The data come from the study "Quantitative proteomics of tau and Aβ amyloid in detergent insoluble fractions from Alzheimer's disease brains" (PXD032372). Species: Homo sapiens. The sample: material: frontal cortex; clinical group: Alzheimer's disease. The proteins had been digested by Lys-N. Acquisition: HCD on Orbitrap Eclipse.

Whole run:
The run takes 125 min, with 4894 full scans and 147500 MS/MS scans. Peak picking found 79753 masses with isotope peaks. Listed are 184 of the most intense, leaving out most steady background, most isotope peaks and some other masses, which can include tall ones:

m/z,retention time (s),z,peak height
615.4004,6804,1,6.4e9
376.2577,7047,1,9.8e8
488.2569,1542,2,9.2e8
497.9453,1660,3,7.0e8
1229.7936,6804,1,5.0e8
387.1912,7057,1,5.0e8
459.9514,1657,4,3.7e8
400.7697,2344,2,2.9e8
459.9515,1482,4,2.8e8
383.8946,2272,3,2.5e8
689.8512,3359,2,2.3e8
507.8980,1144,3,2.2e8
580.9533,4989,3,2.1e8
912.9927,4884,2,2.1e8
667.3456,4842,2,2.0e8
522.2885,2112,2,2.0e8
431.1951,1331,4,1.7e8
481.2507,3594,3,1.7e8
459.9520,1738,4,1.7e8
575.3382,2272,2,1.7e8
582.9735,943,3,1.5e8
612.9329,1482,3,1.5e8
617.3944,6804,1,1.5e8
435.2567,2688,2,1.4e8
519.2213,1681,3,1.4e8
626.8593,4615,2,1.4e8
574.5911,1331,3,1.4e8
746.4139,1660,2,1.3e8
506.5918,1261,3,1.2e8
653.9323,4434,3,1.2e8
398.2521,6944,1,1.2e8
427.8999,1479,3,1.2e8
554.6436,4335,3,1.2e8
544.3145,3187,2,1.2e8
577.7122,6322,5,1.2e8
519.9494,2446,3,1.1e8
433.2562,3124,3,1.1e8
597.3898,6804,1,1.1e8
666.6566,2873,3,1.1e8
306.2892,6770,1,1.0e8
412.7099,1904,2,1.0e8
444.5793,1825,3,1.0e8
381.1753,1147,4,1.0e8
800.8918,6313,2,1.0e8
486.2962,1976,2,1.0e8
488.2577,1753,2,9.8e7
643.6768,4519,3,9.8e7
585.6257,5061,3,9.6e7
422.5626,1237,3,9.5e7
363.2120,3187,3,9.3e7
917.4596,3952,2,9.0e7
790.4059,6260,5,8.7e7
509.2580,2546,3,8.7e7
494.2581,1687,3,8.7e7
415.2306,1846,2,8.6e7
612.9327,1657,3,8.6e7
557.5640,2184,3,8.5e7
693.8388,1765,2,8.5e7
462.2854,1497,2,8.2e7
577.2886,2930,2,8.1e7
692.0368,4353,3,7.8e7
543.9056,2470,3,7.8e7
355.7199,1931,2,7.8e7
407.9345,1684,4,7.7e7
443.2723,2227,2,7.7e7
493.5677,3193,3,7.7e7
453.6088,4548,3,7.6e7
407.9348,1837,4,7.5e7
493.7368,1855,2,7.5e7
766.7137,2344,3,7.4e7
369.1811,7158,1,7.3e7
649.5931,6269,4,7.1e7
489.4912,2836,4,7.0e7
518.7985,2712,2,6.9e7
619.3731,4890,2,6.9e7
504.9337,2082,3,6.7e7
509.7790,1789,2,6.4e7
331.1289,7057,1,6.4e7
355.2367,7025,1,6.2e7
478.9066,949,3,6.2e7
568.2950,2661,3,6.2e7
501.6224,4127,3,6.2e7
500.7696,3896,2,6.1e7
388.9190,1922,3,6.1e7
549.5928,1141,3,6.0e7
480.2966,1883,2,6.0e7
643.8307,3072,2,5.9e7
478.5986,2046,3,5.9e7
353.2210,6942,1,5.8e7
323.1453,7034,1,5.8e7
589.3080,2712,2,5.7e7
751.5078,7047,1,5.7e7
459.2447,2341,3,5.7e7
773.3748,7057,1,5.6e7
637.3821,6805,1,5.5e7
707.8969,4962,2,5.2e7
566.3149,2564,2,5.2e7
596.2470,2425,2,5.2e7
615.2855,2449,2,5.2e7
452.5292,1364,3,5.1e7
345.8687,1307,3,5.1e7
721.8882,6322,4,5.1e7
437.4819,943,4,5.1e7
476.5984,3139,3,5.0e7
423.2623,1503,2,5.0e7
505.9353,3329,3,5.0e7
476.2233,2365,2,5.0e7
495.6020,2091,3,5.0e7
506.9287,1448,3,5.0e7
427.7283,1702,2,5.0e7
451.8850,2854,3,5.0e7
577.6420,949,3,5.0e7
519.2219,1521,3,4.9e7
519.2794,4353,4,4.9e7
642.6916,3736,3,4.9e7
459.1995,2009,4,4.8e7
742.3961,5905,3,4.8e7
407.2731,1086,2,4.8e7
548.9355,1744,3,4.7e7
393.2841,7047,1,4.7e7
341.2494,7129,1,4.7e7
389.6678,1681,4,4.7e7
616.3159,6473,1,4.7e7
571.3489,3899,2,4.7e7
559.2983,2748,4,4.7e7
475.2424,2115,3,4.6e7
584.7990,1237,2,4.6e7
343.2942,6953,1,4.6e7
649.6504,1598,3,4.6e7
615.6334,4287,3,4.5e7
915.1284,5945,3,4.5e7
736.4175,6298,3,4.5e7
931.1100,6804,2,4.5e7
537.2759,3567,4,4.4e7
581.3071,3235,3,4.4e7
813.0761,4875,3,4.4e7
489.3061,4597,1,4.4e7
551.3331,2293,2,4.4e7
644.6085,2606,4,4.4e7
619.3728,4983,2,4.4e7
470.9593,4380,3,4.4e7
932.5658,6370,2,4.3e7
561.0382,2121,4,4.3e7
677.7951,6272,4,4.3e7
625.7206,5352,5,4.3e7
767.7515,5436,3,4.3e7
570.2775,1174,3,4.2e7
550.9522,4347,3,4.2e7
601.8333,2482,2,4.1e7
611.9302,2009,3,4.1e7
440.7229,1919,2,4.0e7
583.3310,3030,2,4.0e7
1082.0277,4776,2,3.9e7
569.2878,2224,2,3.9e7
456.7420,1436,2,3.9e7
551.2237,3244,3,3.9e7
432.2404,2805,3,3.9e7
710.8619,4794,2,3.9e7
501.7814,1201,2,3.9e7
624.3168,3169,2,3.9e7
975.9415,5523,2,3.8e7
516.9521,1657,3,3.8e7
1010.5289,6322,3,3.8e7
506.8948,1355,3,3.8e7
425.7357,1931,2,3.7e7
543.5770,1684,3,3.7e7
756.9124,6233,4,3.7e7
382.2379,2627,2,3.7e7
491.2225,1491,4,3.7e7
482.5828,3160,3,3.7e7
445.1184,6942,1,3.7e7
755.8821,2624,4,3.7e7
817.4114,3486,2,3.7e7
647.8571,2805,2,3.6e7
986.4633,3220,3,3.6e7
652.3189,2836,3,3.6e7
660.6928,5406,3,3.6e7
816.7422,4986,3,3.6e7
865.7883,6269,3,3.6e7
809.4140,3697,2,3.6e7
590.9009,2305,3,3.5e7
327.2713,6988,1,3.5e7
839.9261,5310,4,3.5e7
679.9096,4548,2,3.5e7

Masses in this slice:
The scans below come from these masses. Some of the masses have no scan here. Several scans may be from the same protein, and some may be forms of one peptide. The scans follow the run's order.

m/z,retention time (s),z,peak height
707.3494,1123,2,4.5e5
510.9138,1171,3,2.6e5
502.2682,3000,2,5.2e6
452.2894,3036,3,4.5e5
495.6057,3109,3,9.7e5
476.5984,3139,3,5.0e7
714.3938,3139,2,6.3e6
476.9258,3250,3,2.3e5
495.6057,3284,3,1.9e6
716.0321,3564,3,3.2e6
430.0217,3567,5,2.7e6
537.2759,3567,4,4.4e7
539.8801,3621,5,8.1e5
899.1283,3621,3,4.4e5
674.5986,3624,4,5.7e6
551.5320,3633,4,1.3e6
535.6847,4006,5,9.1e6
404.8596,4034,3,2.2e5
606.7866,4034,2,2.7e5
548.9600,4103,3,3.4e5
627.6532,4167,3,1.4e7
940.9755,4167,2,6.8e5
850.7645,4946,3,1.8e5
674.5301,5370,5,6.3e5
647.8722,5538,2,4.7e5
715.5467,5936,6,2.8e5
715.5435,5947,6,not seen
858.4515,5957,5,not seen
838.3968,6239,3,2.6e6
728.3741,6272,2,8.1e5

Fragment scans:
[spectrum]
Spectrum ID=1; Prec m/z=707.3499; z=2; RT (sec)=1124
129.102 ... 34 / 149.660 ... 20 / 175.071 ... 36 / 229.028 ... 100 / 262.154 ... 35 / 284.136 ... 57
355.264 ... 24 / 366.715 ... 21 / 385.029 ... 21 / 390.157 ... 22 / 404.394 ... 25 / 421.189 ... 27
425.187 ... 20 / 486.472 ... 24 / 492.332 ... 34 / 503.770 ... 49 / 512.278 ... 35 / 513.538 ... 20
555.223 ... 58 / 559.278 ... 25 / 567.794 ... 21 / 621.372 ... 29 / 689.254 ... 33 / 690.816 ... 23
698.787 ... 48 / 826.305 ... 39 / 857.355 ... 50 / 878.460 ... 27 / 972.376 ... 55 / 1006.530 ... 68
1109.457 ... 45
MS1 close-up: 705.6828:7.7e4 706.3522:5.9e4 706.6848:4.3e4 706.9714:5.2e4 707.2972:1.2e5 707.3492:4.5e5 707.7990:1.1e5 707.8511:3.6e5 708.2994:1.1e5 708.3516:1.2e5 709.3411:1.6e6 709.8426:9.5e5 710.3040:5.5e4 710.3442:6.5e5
Best candidate: KLIHEQEQQSSS
Match confidence: confident
Peaks accounted for: 355.264 (b3), 492.332 (b4), 621.372 (b5), 878.460 (b7), 1006.530 (b8), 503.770 (b8^2), 567.794 (b9^2), 175.071 (y2-H2O), 390.157 (y4-H2O), 559.278 (b9-NH3^2)

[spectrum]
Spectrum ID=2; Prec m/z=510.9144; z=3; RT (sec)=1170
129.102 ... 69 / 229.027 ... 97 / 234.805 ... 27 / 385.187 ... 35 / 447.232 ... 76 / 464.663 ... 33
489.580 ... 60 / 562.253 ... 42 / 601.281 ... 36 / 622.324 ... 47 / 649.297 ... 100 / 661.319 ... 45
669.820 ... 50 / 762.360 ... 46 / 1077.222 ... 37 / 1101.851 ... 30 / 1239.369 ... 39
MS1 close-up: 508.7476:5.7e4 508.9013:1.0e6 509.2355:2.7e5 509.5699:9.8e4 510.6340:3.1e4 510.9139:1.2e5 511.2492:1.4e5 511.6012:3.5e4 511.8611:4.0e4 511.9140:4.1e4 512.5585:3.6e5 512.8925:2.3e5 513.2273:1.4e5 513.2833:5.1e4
Best candidate: KELNHM[Oxidation]LSDTGNR
Match confidence: probable
Peaks accounted for: 447.232 (y4), 562.253 (y5), 649.297 (y6), 762.360 (y7), 622.324 (b5), 385.187 (b6^2), 669.820 (b12-H2O^2), 489.580 (prec-CH4SO^3)

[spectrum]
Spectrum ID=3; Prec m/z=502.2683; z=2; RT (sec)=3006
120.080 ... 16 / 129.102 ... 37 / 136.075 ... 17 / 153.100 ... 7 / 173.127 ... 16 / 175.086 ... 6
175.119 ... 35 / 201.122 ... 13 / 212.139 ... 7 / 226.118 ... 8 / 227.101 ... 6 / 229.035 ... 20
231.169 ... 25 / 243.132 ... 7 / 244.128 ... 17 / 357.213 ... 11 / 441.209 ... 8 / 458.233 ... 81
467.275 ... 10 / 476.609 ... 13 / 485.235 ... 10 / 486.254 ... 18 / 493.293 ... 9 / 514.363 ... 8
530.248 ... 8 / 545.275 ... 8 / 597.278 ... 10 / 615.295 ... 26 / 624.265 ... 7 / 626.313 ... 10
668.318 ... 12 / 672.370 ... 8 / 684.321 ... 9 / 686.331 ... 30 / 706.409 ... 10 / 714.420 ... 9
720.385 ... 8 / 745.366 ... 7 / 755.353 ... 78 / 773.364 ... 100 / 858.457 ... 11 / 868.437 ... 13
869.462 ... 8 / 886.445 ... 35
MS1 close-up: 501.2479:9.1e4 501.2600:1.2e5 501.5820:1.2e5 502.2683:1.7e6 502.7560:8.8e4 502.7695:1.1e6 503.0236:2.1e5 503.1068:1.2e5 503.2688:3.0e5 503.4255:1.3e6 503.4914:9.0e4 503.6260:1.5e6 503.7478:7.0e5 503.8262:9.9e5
Best candidate: KDIEEASLV
Match confidence: confident
Peaks accounted for: 231.169 (y2), 244.128 (b2), 357.213 (b3), 486.254 (b4), 615.295 (b5), 686.331 (b6), 773.364 (b7), 886.445 (b8), 226.118 (b2-H2O), 227.101 (b2-NH3), 597.278 (b5-H2O), 668.318 (b6-H2O), 755.353 (b7-H2O), 868.437 (b8-H2O), 745.366 (a7), 858.457 (a8), 173.127 (internal-SL-CO), 201.122 (internal-SL), 243.132 (internal-IE)

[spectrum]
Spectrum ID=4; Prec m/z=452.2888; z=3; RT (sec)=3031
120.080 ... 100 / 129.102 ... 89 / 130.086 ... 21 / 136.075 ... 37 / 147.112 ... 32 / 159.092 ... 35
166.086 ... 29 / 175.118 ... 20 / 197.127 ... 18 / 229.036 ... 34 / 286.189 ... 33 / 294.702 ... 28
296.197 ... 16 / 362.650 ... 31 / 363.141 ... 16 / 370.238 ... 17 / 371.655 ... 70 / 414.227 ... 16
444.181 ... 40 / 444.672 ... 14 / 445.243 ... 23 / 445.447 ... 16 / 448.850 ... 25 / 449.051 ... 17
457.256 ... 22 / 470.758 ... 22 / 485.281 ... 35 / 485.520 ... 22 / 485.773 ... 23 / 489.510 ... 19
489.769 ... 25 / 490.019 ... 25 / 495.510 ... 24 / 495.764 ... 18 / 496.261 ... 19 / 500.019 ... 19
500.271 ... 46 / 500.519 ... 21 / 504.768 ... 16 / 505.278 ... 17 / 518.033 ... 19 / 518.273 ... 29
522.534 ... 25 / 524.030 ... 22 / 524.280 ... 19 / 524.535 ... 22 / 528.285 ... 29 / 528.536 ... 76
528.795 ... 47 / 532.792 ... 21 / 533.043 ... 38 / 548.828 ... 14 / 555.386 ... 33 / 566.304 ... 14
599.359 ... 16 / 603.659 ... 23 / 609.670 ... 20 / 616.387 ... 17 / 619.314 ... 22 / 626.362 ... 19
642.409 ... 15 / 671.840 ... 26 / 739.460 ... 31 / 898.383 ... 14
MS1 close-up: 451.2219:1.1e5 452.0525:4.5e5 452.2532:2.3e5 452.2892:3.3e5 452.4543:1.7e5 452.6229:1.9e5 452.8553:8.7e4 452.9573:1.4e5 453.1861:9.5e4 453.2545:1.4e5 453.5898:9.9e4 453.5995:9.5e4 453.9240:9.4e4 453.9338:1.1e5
Best candidate: KARFLPSPVVIK
Match confidence: probable
Peaks accounted for: 147.112 (y1), 555.386 (y5), 642.409 (y6), 739.460 (y7), 370.238 (y7^2), 616.387 (b5), 129.102 (y1-H2O), 130.086 (y1-NH3), 599.359 (b5-NH3), 120.080 (Imm-F)

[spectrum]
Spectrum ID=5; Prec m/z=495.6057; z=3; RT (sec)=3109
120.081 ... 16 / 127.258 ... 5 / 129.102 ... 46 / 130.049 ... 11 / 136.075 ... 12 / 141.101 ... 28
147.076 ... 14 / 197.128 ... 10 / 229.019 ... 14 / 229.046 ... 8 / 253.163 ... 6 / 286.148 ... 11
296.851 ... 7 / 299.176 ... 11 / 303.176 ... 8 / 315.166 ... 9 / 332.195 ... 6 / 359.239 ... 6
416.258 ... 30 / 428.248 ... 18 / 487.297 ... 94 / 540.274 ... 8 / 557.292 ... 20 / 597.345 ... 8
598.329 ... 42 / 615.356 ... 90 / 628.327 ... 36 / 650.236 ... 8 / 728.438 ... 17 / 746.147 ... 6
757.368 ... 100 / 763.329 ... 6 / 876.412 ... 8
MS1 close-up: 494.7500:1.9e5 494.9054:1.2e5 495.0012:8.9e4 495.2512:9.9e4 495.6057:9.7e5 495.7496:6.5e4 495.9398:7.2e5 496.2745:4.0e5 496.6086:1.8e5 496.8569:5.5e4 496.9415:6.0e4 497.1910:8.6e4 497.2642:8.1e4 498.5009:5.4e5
Best candidate: KE[Carbamidomethyl]IEAEIQALRQ
Match confidence: possible
Runners-up: [Carbamidomethyl]-KEIEAEIQALRQ (unlikely)
Peaks accounted for under the best match: 147.076 (y1), 303.176 (y2), 416.258 (y3), 487.297 (y4), 615.356 (y5), 728.438 (y6), 315.166 (b2), 428.248 (b3), 557.292 (b4), 628.327 (b5), 757.368 (b6), 130.049 (y1-NH3), 286.148 (y2-NH3), 598.329 (y5-NH3)

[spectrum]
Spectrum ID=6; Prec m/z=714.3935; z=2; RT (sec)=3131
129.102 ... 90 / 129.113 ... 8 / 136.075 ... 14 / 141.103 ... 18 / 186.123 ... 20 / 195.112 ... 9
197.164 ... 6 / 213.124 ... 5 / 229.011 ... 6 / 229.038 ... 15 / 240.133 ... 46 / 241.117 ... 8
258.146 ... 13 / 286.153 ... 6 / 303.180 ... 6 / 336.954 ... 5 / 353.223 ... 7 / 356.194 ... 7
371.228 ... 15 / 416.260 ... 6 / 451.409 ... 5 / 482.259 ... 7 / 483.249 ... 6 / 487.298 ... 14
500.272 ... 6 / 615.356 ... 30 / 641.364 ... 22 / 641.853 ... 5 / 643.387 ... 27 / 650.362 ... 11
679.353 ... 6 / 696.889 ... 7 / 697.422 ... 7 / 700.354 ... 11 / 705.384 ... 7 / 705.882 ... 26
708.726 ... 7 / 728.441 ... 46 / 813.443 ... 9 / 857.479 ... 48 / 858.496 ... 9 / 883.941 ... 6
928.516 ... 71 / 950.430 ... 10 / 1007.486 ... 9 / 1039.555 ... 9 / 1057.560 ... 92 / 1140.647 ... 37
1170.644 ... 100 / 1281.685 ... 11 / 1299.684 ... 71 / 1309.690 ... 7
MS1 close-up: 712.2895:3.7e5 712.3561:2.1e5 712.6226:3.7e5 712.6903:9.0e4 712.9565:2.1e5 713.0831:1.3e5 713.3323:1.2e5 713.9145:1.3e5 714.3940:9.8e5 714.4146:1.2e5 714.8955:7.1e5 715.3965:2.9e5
Best candidate: KEIEAEIQALRQ
Match confidence: confident
Peaks accounted for: 303.180 (y2), 416.260 (y3), 487.298 (y4), 615.356 (y5), 728.441 (y6), 857.479 (y7), 928.516 (y8), 1057.560 (y9), 1170.644 (y10), 1299.684 (y11), 258.146 (b2), 371.228 (b3), 500.272 (b4), 700.354 (b6), 813.443 (b7), 641.364 (b11^2), 286.153 (y2-NH3), 1039.555 (y9-H2O), 1281.685 (y11-H2O), 240.133 (b2-H2O), 241.117 (b2-NH3), 353.223 (b3-H2O), 482.259 (b4-H2O), 483.249 (b4-NH3), 705.384 (prec-H2O^2), 705.882 (prec-NH3^2), 129.113 (Imm-R)

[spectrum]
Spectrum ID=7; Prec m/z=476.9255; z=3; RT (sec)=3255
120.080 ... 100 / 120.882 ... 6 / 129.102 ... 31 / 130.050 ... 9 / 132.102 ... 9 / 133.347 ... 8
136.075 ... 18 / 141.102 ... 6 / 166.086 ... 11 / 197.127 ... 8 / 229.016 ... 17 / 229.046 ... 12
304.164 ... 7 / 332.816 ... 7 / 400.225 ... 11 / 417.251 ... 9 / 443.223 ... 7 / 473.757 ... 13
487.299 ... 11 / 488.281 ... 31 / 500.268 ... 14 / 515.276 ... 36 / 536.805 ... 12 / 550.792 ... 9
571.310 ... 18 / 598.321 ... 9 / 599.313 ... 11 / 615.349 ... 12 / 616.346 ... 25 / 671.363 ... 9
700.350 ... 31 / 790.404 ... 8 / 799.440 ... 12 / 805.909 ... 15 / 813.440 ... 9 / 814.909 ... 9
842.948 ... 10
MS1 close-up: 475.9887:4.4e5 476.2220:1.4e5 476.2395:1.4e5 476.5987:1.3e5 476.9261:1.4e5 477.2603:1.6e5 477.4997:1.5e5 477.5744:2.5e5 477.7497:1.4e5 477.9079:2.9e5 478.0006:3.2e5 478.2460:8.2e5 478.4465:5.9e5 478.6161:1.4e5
Against scan 6, this peptide measures about 0.98 Da heavier. Shared peaks include scan 6's b4, b6 and b7. Moved by the same mass: scan 6's y2 to 304.164, y3 to 417.251, y4 to 488.281, y5 to 616.346.
Best candidate: KEIEAEIQALRQ[Deamidated]
Match confidence: confident
Peaks accounted for: 304.164 (y2), 417.251 (y3), 488.281 (y4), 616.346 (y5), 500.268 (b4), 571.310 (b5), 700.350 (b6), 813.440 (b7), 130.050 (y1-H2O), 400.225 (y3-NH3), 599.313 (y5-NH3)

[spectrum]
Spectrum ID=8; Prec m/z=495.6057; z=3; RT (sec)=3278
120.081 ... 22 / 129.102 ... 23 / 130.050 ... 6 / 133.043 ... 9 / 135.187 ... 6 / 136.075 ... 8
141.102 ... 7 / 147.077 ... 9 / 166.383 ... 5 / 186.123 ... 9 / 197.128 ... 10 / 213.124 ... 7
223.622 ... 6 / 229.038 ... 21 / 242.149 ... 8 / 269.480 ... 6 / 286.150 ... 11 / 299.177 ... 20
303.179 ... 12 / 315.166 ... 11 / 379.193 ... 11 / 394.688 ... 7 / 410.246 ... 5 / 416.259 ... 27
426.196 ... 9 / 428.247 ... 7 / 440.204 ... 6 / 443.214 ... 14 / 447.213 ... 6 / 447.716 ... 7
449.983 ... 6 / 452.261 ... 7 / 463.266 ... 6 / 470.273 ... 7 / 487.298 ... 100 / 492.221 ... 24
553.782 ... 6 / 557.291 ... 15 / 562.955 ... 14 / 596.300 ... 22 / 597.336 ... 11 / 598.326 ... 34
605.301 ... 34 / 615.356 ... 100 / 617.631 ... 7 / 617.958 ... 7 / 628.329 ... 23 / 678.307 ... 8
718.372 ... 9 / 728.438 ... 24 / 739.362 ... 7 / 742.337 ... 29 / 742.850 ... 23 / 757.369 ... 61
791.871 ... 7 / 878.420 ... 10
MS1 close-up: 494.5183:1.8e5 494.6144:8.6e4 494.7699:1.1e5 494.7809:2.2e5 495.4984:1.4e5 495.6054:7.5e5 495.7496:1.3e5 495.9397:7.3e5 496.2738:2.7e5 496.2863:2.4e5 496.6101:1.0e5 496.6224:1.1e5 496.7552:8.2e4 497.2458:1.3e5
Compared with scan 6, the neutral mass is about 57.02 Da heavier. Shared peaks include that scan's y2, y3, y4, y5 and y6. Moved by the same mass: scan 6's b2 to 315.166, b3 to 428.247, b4 to 557.291, b6 to 757.369.
Best candidate: [Carbamidomethyl]-KEIEAEIQALRQ
Match confidence: possible
Runners-up: KE[Carbamidomethyl]IEAEIQALRQ (unlikely); K[Carbamidomethyl]EIEAEIQALRQ (unlikely)
Peaks accounted for under the best match: 147.077 (y1), 303.179 (y2), 416.259 (y3), 487.298 (y4), 615.356 (y5), 728.438 (y6), 186.123 (b1), 315.166 (b2), 428.247 (b3), 557.291 (b4), 628.329 (b5), 757.369 (b6), 379.193 (b6^2), 130.050 (y1-NH3), 286.150 (y2-NH3), 470.273 (y4-NH3), 598.326 (y5-NH3), 739.362 (b6-H2O), 242.149 (internal-IQ), 443.214 (internal-EIEA)

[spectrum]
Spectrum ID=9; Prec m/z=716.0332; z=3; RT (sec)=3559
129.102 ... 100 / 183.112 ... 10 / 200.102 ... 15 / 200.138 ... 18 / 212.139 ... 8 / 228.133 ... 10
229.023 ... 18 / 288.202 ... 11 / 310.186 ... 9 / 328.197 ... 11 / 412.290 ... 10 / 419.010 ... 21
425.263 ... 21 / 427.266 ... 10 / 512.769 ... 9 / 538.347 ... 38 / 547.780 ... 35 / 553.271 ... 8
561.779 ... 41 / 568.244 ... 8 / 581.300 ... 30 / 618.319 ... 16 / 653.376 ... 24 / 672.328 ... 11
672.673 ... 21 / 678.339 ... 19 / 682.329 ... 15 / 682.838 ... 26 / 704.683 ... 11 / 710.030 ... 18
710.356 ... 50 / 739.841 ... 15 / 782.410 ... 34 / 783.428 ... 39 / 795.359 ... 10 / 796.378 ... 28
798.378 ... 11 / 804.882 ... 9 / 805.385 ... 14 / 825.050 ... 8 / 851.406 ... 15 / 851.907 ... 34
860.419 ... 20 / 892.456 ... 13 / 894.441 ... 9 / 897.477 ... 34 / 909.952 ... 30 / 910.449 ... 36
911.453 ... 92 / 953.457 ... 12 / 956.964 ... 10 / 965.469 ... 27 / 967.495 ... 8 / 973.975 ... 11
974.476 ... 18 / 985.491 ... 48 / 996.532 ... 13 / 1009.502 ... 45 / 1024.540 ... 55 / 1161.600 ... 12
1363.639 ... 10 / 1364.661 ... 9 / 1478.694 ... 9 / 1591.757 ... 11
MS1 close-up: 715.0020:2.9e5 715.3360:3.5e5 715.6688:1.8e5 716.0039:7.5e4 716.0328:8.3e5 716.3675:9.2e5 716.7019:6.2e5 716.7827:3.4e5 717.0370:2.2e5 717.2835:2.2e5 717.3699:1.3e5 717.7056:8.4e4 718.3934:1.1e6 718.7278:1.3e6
Best candidate: KAQVQLDSDHLEEDIHRL
Match confidence: confident
Peaks accounted for: 288.202 (y2), 425.263 (y3), 538.347 (y4), 653.376 (y5), 782.410 (y6), 911.453 (y7), 1024.540 (y8), 512.769 (y8^2), 1161.600 (y9), 581.300 (y9^2), 1363.639 (y11), 682.329 (y11^2), 1478.694 (y12), 739.841 (y12^2), 1591.757 (y13), 796.378 (y13^2), 860.419 (y14^2), 909.952 (y15^2), 973.975 (y16^2), 1009.502 (y17^2), 200.138 (b2), 328.197 (b3), 427.266 (b4), 783.428 (b7), 985.491 (b9), 561.779 (b10^2), 618.319 (b11^2), 1364.661 (b12), 682.838 (b12^2), 804.882 (b14^2), 894.441 (y7-NH3), 851.406 (y14-H2O^2), 851.907 (y14-NH3^2), 965.469 (y16-NH3^2), 183.112 (b2-NH3), 310.186 (b3-H2O), 967.495 (b9-H2O), 553.271 (b10-NH3^2), 710.030 (prec-H2O^3), 710.356 (prec-NH3^3), 200.102 (internal-AQ), 228.133 (internal-QV), 805.385 (b14^2 iso1), 910.449 (y15^2 iso1), 974.476 (y16^2 iso1)

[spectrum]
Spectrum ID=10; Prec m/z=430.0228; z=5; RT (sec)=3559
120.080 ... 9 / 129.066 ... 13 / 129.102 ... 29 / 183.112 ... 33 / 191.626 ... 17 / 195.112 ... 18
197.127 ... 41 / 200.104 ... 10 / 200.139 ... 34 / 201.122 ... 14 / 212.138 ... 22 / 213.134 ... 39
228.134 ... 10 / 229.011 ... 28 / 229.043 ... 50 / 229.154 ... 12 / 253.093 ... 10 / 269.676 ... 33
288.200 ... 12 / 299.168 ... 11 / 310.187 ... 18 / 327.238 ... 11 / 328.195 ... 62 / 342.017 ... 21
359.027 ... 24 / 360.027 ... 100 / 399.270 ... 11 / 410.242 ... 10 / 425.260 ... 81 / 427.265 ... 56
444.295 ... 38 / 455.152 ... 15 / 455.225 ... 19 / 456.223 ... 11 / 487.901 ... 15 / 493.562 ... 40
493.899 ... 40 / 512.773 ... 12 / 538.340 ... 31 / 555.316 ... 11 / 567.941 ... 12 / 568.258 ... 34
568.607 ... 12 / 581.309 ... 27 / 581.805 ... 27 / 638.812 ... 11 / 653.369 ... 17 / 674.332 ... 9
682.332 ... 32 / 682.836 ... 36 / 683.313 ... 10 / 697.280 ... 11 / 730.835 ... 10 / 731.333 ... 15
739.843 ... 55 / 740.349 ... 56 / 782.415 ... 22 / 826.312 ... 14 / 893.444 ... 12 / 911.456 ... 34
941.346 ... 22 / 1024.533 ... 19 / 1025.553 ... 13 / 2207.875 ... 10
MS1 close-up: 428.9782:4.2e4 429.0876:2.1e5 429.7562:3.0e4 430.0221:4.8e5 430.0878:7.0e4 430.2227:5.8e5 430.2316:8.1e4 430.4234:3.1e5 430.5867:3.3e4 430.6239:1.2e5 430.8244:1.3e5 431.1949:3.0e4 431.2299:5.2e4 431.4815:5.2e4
Same neutral mass as scan 9, in a different charge state and at about the same time. The peaks in common include scan 9's y5, y6, y7, y8, y8^2, y9^2, y11^2 and y12^2.
Best candidate: KAQVQLDSDHLEEDIHRL
Match confidence: confident
Peaks accounted for: 288.200 (y2), 425.260 (y3), 213.134 (y3^2), 538.340 (y4), 269.676 (y4^2), 653.369 (y5), 782.415 (y6), 911.456 (y7), 1024.533 (y8), 512.773 (y8^2), 581.309 (y9^2), 638.812 (y10^2), 682.332 (y11^2), 455.225 (y11^3), 739.843 (y12^2), 493.562 (y12^3), 200.139 (b2), 328.195 (b3), 427.265 (b4), 555.316 (b5), 682.836 (b12^2), 893.444 (y7-H2O), 730.835 (y12-H2O^2), 731.333 (y12-NH3^2), 183.112 (b2-NH3), 310.187 (b3-H2O), 410.242 (b4-NH3), 674.332 (b12-NH3^2), 399.270 (a4), 200.104 (internal-AQ), 228.134 (internal-QV), 253.093 (internal-DH), 299.168 (internal-AQV), 455.152 (internal-DSDH), 493.899 (y12^3 iso1), 740.349 (y12^2 iso1)

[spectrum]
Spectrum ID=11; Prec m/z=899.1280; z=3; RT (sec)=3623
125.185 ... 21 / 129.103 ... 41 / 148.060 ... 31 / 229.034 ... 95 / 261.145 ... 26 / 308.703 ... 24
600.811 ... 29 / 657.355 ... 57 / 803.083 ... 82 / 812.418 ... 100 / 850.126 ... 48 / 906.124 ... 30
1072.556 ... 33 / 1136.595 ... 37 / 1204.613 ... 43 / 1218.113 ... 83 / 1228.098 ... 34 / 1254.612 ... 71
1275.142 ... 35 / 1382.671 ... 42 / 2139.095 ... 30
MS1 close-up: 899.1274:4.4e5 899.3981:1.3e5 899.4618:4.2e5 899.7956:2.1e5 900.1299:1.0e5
Best candidate: KLSRSNEKEQLQGLNDRFAGYIE
Match confidence: probable
Peaks accounted for: 148.060 (y1), 261.145 (y2), 1254.612 (y11), 1382.671 (y12), 812.418 (y14^2), 1072.556 (b9), 600.811 (b10^2), 657.355 (b11^2), 1136.595 (b20^2), 1218.113 (b21^2), 1275.142 (y22-H2O^2)

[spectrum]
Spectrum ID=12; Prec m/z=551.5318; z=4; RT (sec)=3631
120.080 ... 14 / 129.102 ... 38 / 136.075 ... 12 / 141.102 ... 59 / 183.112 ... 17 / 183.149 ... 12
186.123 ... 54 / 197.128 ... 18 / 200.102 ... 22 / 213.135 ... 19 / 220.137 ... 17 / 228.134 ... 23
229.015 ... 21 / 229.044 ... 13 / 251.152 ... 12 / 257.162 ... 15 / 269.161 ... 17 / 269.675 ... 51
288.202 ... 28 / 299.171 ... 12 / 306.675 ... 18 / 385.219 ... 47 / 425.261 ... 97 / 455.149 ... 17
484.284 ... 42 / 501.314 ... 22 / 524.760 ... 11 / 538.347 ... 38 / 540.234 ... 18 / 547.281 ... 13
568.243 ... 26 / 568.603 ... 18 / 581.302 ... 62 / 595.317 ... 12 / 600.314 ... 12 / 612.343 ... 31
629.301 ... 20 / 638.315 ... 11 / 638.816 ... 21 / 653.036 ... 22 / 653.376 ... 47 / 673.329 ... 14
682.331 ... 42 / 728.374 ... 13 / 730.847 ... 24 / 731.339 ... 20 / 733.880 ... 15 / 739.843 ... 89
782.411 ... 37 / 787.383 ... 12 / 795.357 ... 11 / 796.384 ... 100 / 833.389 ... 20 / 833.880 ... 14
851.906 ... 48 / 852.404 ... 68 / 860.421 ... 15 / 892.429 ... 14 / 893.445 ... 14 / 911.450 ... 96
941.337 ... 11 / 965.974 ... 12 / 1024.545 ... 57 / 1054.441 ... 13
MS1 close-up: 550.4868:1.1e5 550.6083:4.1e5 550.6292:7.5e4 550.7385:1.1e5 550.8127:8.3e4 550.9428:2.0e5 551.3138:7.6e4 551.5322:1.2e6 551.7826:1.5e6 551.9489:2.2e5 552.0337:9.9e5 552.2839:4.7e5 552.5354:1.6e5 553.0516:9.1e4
Against scan 9, this peptide measures about 57.02 Da heavier. Shared peaks include scan 9's y6, y7, y8, y9^2, y11^2, y12^2, y13^2 and y14^2. Shifted by that mass, divided by the ion's charge: scan 9's b2 to 257.162, b3 to 385.219, b4 to 484.284, b14^2 to 833.389.
Best candidate: K[Carbamidomethyl]AQVQLDSDHLEEDIHRL
Match confidence: possible
Runners-up: [Carbamidomethyl]-KAQVQLDSDHLEEDIHRL (unlikely)
Peaks accounted for under the best match: 288.202 (y2), 425.261 (y3), 213.135 (y3^2), 538.347 (y4), 269.675 (y4^2), 653.376 (y5), 782.411 (y6), 911.450 (y7), 1024.545 (y8), 581.302 (y9^2), 638.816 (y10^2), 682.331 (y11^2), 739.843 (y12^2), 796.384 (y13^2), 860.421 (y14^2), 673.329 (y17^3), 257.162 (b2), 385.219 (b3), 484.284 (b4), 612.343 (b5), 306.675 (b5^2), 833.389 (b14^2), 893.445 (y7-H2O), 730.847 (y12-H2O^2), 731.339 (y12-NH3^2), 787.383 (y13-H2O^2), 851.906 (y14-NH3^2), 120.080 (b2-H2O^2), 595.317 (b5-NH3), 638.315 (b11-NH3^2), 547.281 (prec-NH3^4), 200.102 (internal-AQ), 228.134 (internal-QV), 251.152 (internal-HL), 299.171 (internal-AQV), 455.149 (internal-DSDH), 852.404 (y14-NH3^2 iso1)

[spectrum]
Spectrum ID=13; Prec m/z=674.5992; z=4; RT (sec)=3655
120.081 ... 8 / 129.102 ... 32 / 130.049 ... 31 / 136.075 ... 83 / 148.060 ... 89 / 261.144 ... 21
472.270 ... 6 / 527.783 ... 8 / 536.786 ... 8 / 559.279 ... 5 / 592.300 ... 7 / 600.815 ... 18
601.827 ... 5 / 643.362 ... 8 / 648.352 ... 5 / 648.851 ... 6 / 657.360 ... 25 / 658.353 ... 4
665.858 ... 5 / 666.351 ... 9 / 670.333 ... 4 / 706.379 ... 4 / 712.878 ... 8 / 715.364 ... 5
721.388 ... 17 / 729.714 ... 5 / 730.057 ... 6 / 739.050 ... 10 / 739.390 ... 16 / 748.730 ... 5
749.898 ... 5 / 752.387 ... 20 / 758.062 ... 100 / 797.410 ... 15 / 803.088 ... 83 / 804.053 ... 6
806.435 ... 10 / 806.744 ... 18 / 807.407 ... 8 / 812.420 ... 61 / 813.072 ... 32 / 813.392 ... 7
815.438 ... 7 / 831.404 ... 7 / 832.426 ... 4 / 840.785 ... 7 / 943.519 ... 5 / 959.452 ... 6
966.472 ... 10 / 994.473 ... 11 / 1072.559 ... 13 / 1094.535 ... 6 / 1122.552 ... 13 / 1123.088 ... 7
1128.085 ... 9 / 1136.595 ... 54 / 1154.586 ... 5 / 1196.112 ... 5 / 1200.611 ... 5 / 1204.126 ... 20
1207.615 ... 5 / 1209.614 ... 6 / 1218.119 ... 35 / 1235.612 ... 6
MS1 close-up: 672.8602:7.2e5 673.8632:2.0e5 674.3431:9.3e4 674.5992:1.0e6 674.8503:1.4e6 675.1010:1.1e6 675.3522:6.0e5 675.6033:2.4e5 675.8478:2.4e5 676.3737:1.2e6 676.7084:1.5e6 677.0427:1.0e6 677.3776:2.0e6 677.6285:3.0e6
The same neutral mass as scan 11, at another charge. Recurring here: scan 11's b9, b10^2, b11^2, b20^2, b21^2, y1, y2 and y14^2.
Best candidate: KLSRSNEKEQLQGLNDRFAGYIE
Match confidence: confident
Peaks accounted for: 148.060 (y1), 261.144 (y2), 812.420 (y14^2), 815.438 (b7), 943.519 (b8), 472.270 (b8^2), 1072.559 (b9), 536.786 (b9^2), 1200.611 (b10), 600.815 (b10^2), 657.360 (b11^2), 721.388 (b12^2), 749.898 (b13^2), 806.435 (b14^2), 666.351 (b17^3), 739.050 (b19^3), 1136.595 (b20^2), 758.062 (b20^3), 1218.119 (b21^2), 130.049 (y1-H2O), 527.783 (b9-H2O^2), 592.300 (b10-NH3^2), 648.352 (b11-H2O^2), 648.851 (b11-NH3^2), 712.878 (b12-NH3^2), 1128.085 (b20-NH3^2), 1209.614 (b21-NH3^2), 670.333 (prec-NH3^4), 120.081 (Imm-F), 136.075 (Imm-Y), 739.390 (b19^3 iso1)

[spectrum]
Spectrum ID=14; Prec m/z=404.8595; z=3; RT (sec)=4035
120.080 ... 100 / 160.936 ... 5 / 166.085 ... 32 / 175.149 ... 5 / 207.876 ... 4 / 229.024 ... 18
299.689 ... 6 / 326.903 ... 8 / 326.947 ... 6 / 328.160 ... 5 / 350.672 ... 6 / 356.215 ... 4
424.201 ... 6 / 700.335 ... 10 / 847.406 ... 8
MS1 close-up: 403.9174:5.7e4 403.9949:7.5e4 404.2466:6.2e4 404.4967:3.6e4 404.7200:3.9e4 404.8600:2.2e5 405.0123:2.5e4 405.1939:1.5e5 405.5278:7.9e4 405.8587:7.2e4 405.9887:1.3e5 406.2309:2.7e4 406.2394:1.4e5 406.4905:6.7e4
Best candidate: KAHTDFFEAF
Match confidence: probable
Peaks accounted for: 166.085 (y1), 700.335 (b6), 350.672 (b6^2), 847.406 (b7), 424.201 (b7^2), 120.080 (Imm-F)

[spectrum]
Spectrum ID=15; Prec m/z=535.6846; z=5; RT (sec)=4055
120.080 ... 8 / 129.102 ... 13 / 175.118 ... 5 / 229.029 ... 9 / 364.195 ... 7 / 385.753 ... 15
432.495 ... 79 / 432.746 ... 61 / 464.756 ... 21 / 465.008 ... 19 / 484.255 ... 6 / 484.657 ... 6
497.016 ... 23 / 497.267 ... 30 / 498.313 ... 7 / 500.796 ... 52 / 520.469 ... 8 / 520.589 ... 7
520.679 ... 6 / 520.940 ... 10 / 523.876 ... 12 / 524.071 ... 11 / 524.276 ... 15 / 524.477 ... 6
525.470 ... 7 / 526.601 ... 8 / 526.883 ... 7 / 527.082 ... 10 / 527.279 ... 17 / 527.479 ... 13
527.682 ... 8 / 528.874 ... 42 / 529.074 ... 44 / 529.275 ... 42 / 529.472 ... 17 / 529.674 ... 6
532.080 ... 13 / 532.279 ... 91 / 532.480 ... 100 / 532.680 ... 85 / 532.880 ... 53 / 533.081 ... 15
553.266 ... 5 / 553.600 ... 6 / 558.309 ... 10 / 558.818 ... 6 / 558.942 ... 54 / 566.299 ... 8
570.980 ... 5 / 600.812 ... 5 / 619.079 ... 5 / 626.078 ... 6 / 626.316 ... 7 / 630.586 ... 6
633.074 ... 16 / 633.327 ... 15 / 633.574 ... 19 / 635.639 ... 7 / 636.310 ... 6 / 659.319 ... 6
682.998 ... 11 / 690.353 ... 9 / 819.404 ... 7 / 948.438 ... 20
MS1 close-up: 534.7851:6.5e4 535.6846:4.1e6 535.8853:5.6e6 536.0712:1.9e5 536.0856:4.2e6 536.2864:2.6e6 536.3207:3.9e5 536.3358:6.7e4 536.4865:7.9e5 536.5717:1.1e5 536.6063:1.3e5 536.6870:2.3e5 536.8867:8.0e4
Best candidate: KERFEEEARLRDDTEAAIRALR
Match confidence: probable
Peaks accounted for: 175.118 (y1), 385.753 (y7^2), 500.796 (y9^2), 558.309 (y10^2), 484.255 (y20^5), 690.353 (b5), 819.404 (b6), 948.438 (b7), 558.942 (b13^3), 635.639 (b15^3), 659.319 (b16^3), 682.998 (b17^3), 498.313 (y4-NH3), 532.080 (prec-H2O^5), 532.279 (prec-NH3^5), 120.080 (Imm-F), 532.480 (prec-NH3^5 iso1), 532.680 (prec-NH3^5 iso2), 532.880 (prec-NH3^5 iso3)

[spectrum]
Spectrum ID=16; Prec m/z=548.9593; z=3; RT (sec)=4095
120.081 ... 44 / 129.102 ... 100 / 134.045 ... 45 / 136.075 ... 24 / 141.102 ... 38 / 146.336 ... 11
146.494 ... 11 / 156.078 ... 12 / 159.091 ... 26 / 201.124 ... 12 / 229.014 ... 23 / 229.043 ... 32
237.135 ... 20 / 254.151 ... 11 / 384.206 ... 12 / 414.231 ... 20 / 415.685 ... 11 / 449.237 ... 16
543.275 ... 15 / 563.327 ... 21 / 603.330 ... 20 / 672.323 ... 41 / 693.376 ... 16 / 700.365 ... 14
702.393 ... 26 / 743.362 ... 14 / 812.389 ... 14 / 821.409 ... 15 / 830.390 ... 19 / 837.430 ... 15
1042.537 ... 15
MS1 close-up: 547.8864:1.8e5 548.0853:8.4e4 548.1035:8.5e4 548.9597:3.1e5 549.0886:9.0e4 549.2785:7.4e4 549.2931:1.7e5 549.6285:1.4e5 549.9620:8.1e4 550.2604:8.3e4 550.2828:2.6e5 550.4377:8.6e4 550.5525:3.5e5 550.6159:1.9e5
Best candidate: KD[Carbamidomethyl]IEEASLVKVELD
Match confidence: possible
Runners-up: [Carbamidomethyl]-KDIEEASLVKVELD (unlikely); KDIE[Carbamidomethyl]EASLVKVELD (unlikely)
Peaks accounted for under the best match: 134.045 (y1), 603.330 (y5), 702.393 (y6), 414.231 (b3), 543.275 (b4), 672.323 (b5), 743.362 (b6), 830.390 (b7), 1042.537 (b9), 812.389 (b7-H2O)

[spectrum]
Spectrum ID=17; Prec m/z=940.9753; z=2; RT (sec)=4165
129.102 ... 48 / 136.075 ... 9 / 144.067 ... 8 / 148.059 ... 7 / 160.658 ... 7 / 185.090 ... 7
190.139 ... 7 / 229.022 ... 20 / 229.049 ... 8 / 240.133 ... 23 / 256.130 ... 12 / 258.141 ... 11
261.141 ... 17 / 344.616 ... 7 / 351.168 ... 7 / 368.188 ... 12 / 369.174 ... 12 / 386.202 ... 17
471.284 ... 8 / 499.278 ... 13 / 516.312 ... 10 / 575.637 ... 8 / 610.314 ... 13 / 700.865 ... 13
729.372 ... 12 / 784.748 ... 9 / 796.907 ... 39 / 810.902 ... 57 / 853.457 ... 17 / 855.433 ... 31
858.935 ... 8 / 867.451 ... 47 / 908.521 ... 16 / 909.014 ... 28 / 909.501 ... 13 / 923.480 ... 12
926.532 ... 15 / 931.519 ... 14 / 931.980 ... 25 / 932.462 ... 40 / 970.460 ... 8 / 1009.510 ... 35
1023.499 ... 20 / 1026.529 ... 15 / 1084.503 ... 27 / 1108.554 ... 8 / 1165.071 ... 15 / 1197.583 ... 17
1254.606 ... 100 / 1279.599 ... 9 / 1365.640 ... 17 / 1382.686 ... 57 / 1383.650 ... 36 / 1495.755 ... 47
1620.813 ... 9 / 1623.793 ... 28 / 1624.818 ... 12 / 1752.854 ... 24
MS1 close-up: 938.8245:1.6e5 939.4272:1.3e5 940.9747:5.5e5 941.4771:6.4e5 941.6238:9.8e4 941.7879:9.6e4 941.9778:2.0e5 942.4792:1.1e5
Relative to scan 11, this peptide measures about 814.43 Da lighter. The peaks in common include scan 11's y1, y2, y11 and y12. Shifted by that mass, divided by the ion's charge: that scan's b20^2 to 729.372 (b13^2 here), b21^2 to 810.902 (b14^2 here).
Best candidate: KEQLQGLNDRFAGYIE
Match confidence: confident
Peaks accounted for: 148.059 (y1), 261.141 (y2), 855.433 (y7), 970.460 (y8), 1084.503 (y9), 1197.583 (y10), 1254.606 (y11), 1382.686 (y12), 1495.755 (y13), 1623.793 (y14), 1752.854 (y15), 258.141 (b2), 386.202 (b3), 499.278 (b4), 1026.529 (b9), 700.865 (b12^2), 729.372 (b13^2), 1620.813 (b14), 810.902 (b14^2), 867.451 (b15^2), 1365.640 (y12-NH3), 240.133 (b2-H2O), 368.188 (b3-H2O), 369.174 (b3-NH3), 610.314 (b5-NH3), 1009.510 (b9-NH3), 858.935 (b15-NH3^2), 931.980 (prec-H2O^2), 932.462 (prec-NH3^2), 136.075 (Imm-Y)

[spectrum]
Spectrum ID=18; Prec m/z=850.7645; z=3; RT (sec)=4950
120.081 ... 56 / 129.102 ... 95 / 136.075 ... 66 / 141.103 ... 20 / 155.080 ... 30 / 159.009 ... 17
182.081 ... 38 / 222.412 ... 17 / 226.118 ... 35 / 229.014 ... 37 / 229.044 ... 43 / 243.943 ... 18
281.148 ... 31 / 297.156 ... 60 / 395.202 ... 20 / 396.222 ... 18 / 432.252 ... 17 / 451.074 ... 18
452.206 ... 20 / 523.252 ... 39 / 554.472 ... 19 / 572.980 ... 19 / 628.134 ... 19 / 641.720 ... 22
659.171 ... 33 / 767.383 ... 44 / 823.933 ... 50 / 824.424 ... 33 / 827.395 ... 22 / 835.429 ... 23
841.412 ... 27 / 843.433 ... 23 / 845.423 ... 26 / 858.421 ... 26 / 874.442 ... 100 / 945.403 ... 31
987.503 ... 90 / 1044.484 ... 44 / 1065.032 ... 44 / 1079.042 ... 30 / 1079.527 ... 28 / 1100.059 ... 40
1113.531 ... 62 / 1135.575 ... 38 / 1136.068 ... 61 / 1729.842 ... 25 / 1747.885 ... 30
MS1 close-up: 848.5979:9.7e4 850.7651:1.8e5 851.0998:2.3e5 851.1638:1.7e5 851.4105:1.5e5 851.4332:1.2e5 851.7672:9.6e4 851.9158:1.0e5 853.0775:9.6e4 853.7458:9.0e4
Best candidate: KRISGGSGSGSSPFLDLTPEPGAAVY
Match confidence: probable
Peaks accounted for: 182.081 (y1), 281.148 (y2), 767.383 (b16^2), 823.933 (b17^2), 1747.885 (b18), 874.442 (b18^2), 987.503 (b20^2), 1100.059 (b23^2), 1135.575 (b24^2), 226.118 (internal-PGA), 297.156 (internal-PGAA), 396.222 (internal-PGAAV), 523.252 (internal-PEPGAA), 120.081 (Imm-F), 136.075 (Imm-Y), 1136.068 (b24^2 iso1)

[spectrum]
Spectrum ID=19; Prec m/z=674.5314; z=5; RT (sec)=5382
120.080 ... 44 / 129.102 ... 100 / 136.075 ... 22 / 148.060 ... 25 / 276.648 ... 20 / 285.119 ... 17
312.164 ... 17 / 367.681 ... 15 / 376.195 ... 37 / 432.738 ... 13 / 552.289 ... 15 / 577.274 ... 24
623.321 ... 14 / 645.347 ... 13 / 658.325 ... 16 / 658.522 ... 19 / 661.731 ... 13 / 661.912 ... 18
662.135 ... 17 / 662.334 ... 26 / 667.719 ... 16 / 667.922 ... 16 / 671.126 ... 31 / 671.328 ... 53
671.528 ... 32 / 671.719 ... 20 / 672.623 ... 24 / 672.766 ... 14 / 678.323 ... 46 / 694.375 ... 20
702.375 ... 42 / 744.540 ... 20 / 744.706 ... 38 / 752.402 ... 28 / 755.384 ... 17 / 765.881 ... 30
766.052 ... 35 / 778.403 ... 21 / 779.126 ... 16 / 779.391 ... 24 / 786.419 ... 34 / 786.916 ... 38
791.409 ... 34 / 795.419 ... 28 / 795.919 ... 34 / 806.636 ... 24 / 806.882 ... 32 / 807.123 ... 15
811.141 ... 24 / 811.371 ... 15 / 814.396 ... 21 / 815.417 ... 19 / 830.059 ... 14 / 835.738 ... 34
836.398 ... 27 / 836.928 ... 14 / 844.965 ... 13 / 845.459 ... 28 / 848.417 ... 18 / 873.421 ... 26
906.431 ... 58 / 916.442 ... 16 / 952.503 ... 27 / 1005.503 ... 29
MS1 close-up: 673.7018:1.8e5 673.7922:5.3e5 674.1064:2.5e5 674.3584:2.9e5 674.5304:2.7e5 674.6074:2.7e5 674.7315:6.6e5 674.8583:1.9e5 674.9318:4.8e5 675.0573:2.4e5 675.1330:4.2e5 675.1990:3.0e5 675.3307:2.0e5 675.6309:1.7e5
Best candidate: KQASHAQLGDAYDQEIRELRATLEM[Oxidation]VNHE
Match confidence: possible
Peaks accounted for: 148.060 (y1), 285.119 (y2), 873.421 (y22^3), 552.289 (b5), 276.648 (b5^2), 623.321 (b6), 312.164 (b6^2), 376.195 (b7^2), 432.738 (b8^2), 120.080 (b2-H2O^2), 367.681 (b7-NH3^2), 661.731 (prec-CH4SO^5), 671.126 (prec-NH3^5), 136.075 (Imm-Y), 671.328 (prec-NH3^5 iso1), 671.528 (prec-NH3^5 iso2)
Another precursor seems to contribute: KLTGM[Oxidation]AFRVPTANVSVVDLTC[Carbamidomethyl]RLE, 4+, precursor 674.10. Ions: 577.274 (y4), 678.323 (y5), 791.409 (y6), 906.431 (y7), 1005.503 (y8)

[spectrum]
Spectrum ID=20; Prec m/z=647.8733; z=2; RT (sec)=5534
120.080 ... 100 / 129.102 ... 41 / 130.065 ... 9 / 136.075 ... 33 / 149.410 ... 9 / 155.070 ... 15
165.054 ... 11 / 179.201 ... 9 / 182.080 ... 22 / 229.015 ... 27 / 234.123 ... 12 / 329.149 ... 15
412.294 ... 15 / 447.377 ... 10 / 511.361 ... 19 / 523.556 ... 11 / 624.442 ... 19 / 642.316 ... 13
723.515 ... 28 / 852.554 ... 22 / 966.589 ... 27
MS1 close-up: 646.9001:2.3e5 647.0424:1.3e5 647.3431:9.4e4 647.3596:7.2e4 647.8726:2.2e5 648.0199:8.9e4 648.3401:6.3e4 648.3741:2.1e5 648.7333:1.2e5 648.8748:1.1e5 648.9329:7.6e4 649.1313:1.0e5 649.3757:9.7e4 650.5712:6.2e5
Best candidate: KAVIVLVENFY
Match confidence: confident
Peaks accounted for: 182.080 (y1), 329.149 (y2), 412.294 (b4), 511.361 (b5), 624.442 (b6), 723.515 (b7), 852.554 (b8), 966.589 (b9), 120.080 (Imm-F), 136.075 (Imm-Y)

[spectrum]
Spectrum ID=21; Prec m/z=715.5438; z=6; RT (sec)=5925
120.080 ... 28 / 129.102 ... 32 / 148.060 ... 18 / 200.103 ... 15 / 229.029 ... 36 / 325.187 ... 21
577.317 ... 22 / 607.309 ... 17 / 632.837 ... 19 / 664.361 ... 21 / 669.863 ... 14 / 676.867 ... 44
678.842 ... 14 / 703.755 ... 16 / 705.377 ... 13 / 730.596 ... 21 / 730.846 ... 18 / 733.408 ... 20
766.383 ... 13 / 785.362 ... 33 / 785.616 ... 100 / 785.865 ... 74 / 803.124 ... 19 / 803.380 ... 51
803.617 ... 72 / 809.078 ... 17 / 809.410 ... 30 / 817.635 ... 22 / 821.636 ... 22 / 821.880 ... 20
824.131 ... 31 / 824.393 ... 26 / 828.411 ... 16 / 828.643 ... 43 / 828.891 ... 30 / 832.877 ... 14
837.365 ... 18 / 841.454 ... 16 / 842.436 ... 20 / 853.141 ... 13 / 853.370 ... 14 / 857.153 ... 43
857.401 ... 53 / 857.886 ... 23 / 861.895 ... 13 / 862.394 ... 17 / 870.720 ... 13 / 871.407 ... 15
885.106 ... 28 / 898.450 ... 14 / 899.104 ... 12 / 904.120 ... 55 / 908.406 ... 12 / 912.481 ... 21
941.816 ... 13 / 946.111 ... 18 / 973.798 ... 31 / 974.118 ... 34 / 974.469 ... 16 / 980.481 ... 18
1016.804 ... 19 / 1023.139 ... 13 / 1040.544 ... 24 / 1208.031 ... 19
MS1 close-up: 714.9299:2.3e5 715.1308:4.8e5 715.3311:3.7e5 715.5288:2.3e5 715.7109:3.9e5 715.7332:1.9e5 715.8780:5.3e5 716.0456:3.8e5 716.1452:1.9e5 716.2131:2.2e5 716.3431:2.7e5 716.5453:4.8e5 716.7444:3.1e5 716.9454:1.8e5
Best candidate: unidentified

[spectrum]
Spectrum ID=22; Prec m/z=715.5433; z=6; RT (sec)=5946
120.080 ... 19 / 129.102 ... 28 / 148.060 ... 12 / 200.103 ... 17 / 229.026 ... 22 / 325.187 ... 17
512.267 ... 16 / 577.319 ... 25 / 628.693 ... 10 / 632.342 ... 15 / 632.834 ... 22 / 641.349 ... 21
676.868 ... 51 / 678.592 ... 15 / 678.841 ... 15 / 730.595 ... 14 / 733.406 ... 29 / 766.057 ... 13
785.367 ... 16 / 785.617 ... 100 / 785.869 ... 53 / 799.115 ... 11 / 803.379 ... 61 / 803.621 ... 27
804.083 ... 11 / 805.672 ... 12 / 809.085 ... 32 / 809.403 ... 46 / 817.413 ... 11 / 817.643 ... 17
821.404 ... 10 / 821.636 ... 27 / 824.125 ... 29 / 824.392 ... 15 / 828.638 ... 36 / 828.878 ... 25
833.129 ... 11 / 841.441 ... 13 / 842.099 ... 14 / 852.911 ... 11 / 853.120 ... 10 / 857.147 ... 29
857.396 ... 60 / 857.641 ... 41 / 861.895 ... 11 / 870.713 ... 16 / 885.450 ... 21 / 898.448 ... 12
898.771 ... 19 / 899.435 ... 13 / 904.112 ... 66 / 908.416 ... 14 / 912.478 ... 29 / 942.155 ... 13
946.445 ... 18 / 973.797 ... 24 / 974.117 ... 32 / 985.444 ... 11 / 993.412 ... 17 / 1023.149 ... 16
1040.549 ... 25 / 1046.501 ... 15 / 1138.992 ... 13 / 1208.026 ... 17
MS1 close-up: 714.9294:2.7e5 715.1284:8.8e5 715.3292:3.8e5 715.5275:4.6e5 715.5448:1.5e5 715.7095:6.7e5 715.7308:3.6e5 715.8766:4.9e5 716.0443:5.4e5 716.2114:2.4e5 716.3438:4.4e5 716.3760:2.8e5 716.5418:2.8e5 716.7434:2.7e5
Best candidate: no peptide assigned

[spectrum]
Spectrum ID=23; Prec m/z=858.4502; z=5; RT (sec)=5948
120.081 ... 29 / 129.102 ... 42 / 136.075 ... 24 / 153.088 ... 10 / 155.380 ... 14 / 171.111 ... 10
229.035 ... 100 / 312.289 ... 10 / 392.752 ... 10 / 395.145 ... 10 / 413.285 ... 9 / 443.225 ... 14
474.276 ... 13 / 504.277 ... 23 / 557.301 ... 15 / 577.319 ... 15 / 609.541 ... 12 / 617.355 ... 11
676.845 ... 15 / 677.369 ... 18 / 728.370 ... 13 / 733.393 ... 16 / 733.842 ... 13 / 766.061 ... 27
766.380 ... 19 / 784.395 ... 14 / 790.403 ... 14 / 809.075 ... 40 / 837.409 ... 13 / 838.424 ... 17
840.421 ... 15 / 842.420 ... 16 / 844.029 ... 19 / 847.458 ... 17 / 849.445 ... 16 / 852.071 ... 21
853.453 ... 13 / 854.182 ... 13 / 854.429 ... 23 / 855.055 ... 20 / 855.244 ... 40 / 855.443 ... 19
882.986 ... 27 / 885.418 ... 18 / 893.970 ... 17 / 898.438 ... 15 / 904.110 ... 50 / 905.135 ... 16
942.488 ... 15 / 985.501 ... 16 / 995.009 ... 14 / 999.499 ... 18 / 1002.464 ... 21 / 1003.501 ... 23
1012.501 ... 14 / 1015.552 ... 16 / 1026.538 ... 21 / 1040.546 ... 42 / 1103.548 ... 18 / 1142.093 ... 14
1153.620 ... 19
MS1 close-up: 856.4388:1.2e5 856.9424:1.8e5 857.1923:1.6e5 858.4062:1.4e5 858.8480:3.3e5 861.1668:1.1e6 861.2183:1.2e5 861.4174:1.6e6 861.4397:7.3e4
Best candidate: KK[Carbamidomethyl]VQSLQDEVAFLRSNHEEEVADLLAQIQASHITVER
Match confidence: unlikely
Peaks accounted for: 504.277 (y4), 617.355 (y5), 1040.546 (y9), 1153.620 (y10), 577.319 (y10^2), 847.458 (y15^2), 882.986 (y16^2), 413.285 (b3), 557.301 (b9^2), 766.061 (b19^3), 809.075 (b20^3), 904.110 (b23^3), 942.488 (b16-NH3^2), 855.055 (prec-NH3^5), 120.081 (Imm-F)

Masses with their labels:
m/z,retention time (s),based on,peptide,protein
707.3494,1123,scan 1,KLIHEQEQQSSS,S100A16
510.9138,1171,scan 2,KELNHM[Oxidation]LSDTGNR,S100A16
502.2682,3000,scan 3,KDIEEASLV,NEFM
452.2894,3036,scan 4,KARFLPSPVVIK,CUL3
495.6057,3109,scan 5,KE[Carbamidomethyl]IEAEIQALRQ (only a guess),"NEFM, if the peptide is right"
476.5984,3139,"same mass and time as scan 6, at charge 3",KEIEAEIQALRQ,NEFM
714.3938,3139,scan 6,KEIEAEIQALRQ,NEFM
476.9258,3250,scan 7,KEIEAEIQALRQ[Deamidated],NEFM
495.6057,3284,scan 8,[Carbamidomethyl]-KEIEAEIQALRQ (site uncertain),NEFM
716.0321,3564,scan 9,KAQVQLDSDHLEEDIHRL,NEFM
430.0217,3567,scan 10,KAQVQLDSDHLEEDIHRL,NEFM
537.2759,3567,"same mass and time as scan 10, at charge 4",KAQVQLDSDHLEEDIHRL,NEFM
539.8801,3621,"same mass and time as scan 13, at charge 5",KLSRSNEKEQLQGLNDRFAGYIE,NEFM
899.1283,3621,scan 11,KLSRSNEKEQLQGLNDRFAGYIE,NEFM
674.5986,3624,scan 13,KLSRSNEKEQLQGLNDRFAGYIE,NEFM
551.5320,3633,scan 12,K[Carbamidomethyl]AQVQLDSDHLEEDIHRL (uncertain),"NEFM, if the peptide is right"
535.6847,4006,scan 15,KERFEEEARLRDDTEAAIRALR,NEFM
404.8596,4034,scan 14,KAHTDFFEAF,COPS2
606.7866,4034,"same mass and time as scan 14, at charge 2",KAHTDFFEAF,COPS2
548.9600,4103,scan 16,KD[Carbamidomethyl]IEEASLVKVELD (only a guess),"NEFM, if the peptide is right"
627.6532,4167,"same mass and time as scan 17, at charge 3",KEQLQGLNDRFAGYIE,NEFM
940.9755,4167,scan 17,KEQLQGLNDRFAGYIE,NEFM
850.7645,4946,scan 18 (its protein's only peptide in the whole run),KRISGGSGSGSSPFLDLTPEPGAAVY,PSD (rests on one peptide)
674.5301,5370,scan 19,KQASHAQLGDAYDQEIRELRATLEM[Oxidation]VNHE (uncertain),"NEFM, if the peptide is right"
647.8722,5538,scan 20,KAVIVLVENFY,S100A16
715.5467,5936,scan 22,no label,-
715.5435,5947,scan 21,no label,-
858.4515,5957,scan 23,KK[Carbamidomethyl]VQSLQDEVAFLRSNHEEEVADLLAQIQASHITVER (only a guess),"NEFM, if the peptide is right"
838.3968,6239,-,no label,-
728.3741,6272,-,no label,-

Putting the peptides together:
- Scans 1, 2 and 20: 3 peptides of Protein S100-A16 (S100A16, Q96FQ6). These scans cover residues 10-20, 44-56 and 92-103 of its 103 residues.
- Scans 3, 6, 7, 8, 9, 10, 11, 13, 15 and 17: 6 peptides of Neurofilament medium polypeptide (NEFM, P07197). These scans cover residues 95-117, 127-138 and 168-216 of its 916 residues. Scans 5, 12, 16, 19 and 23 may belong here too.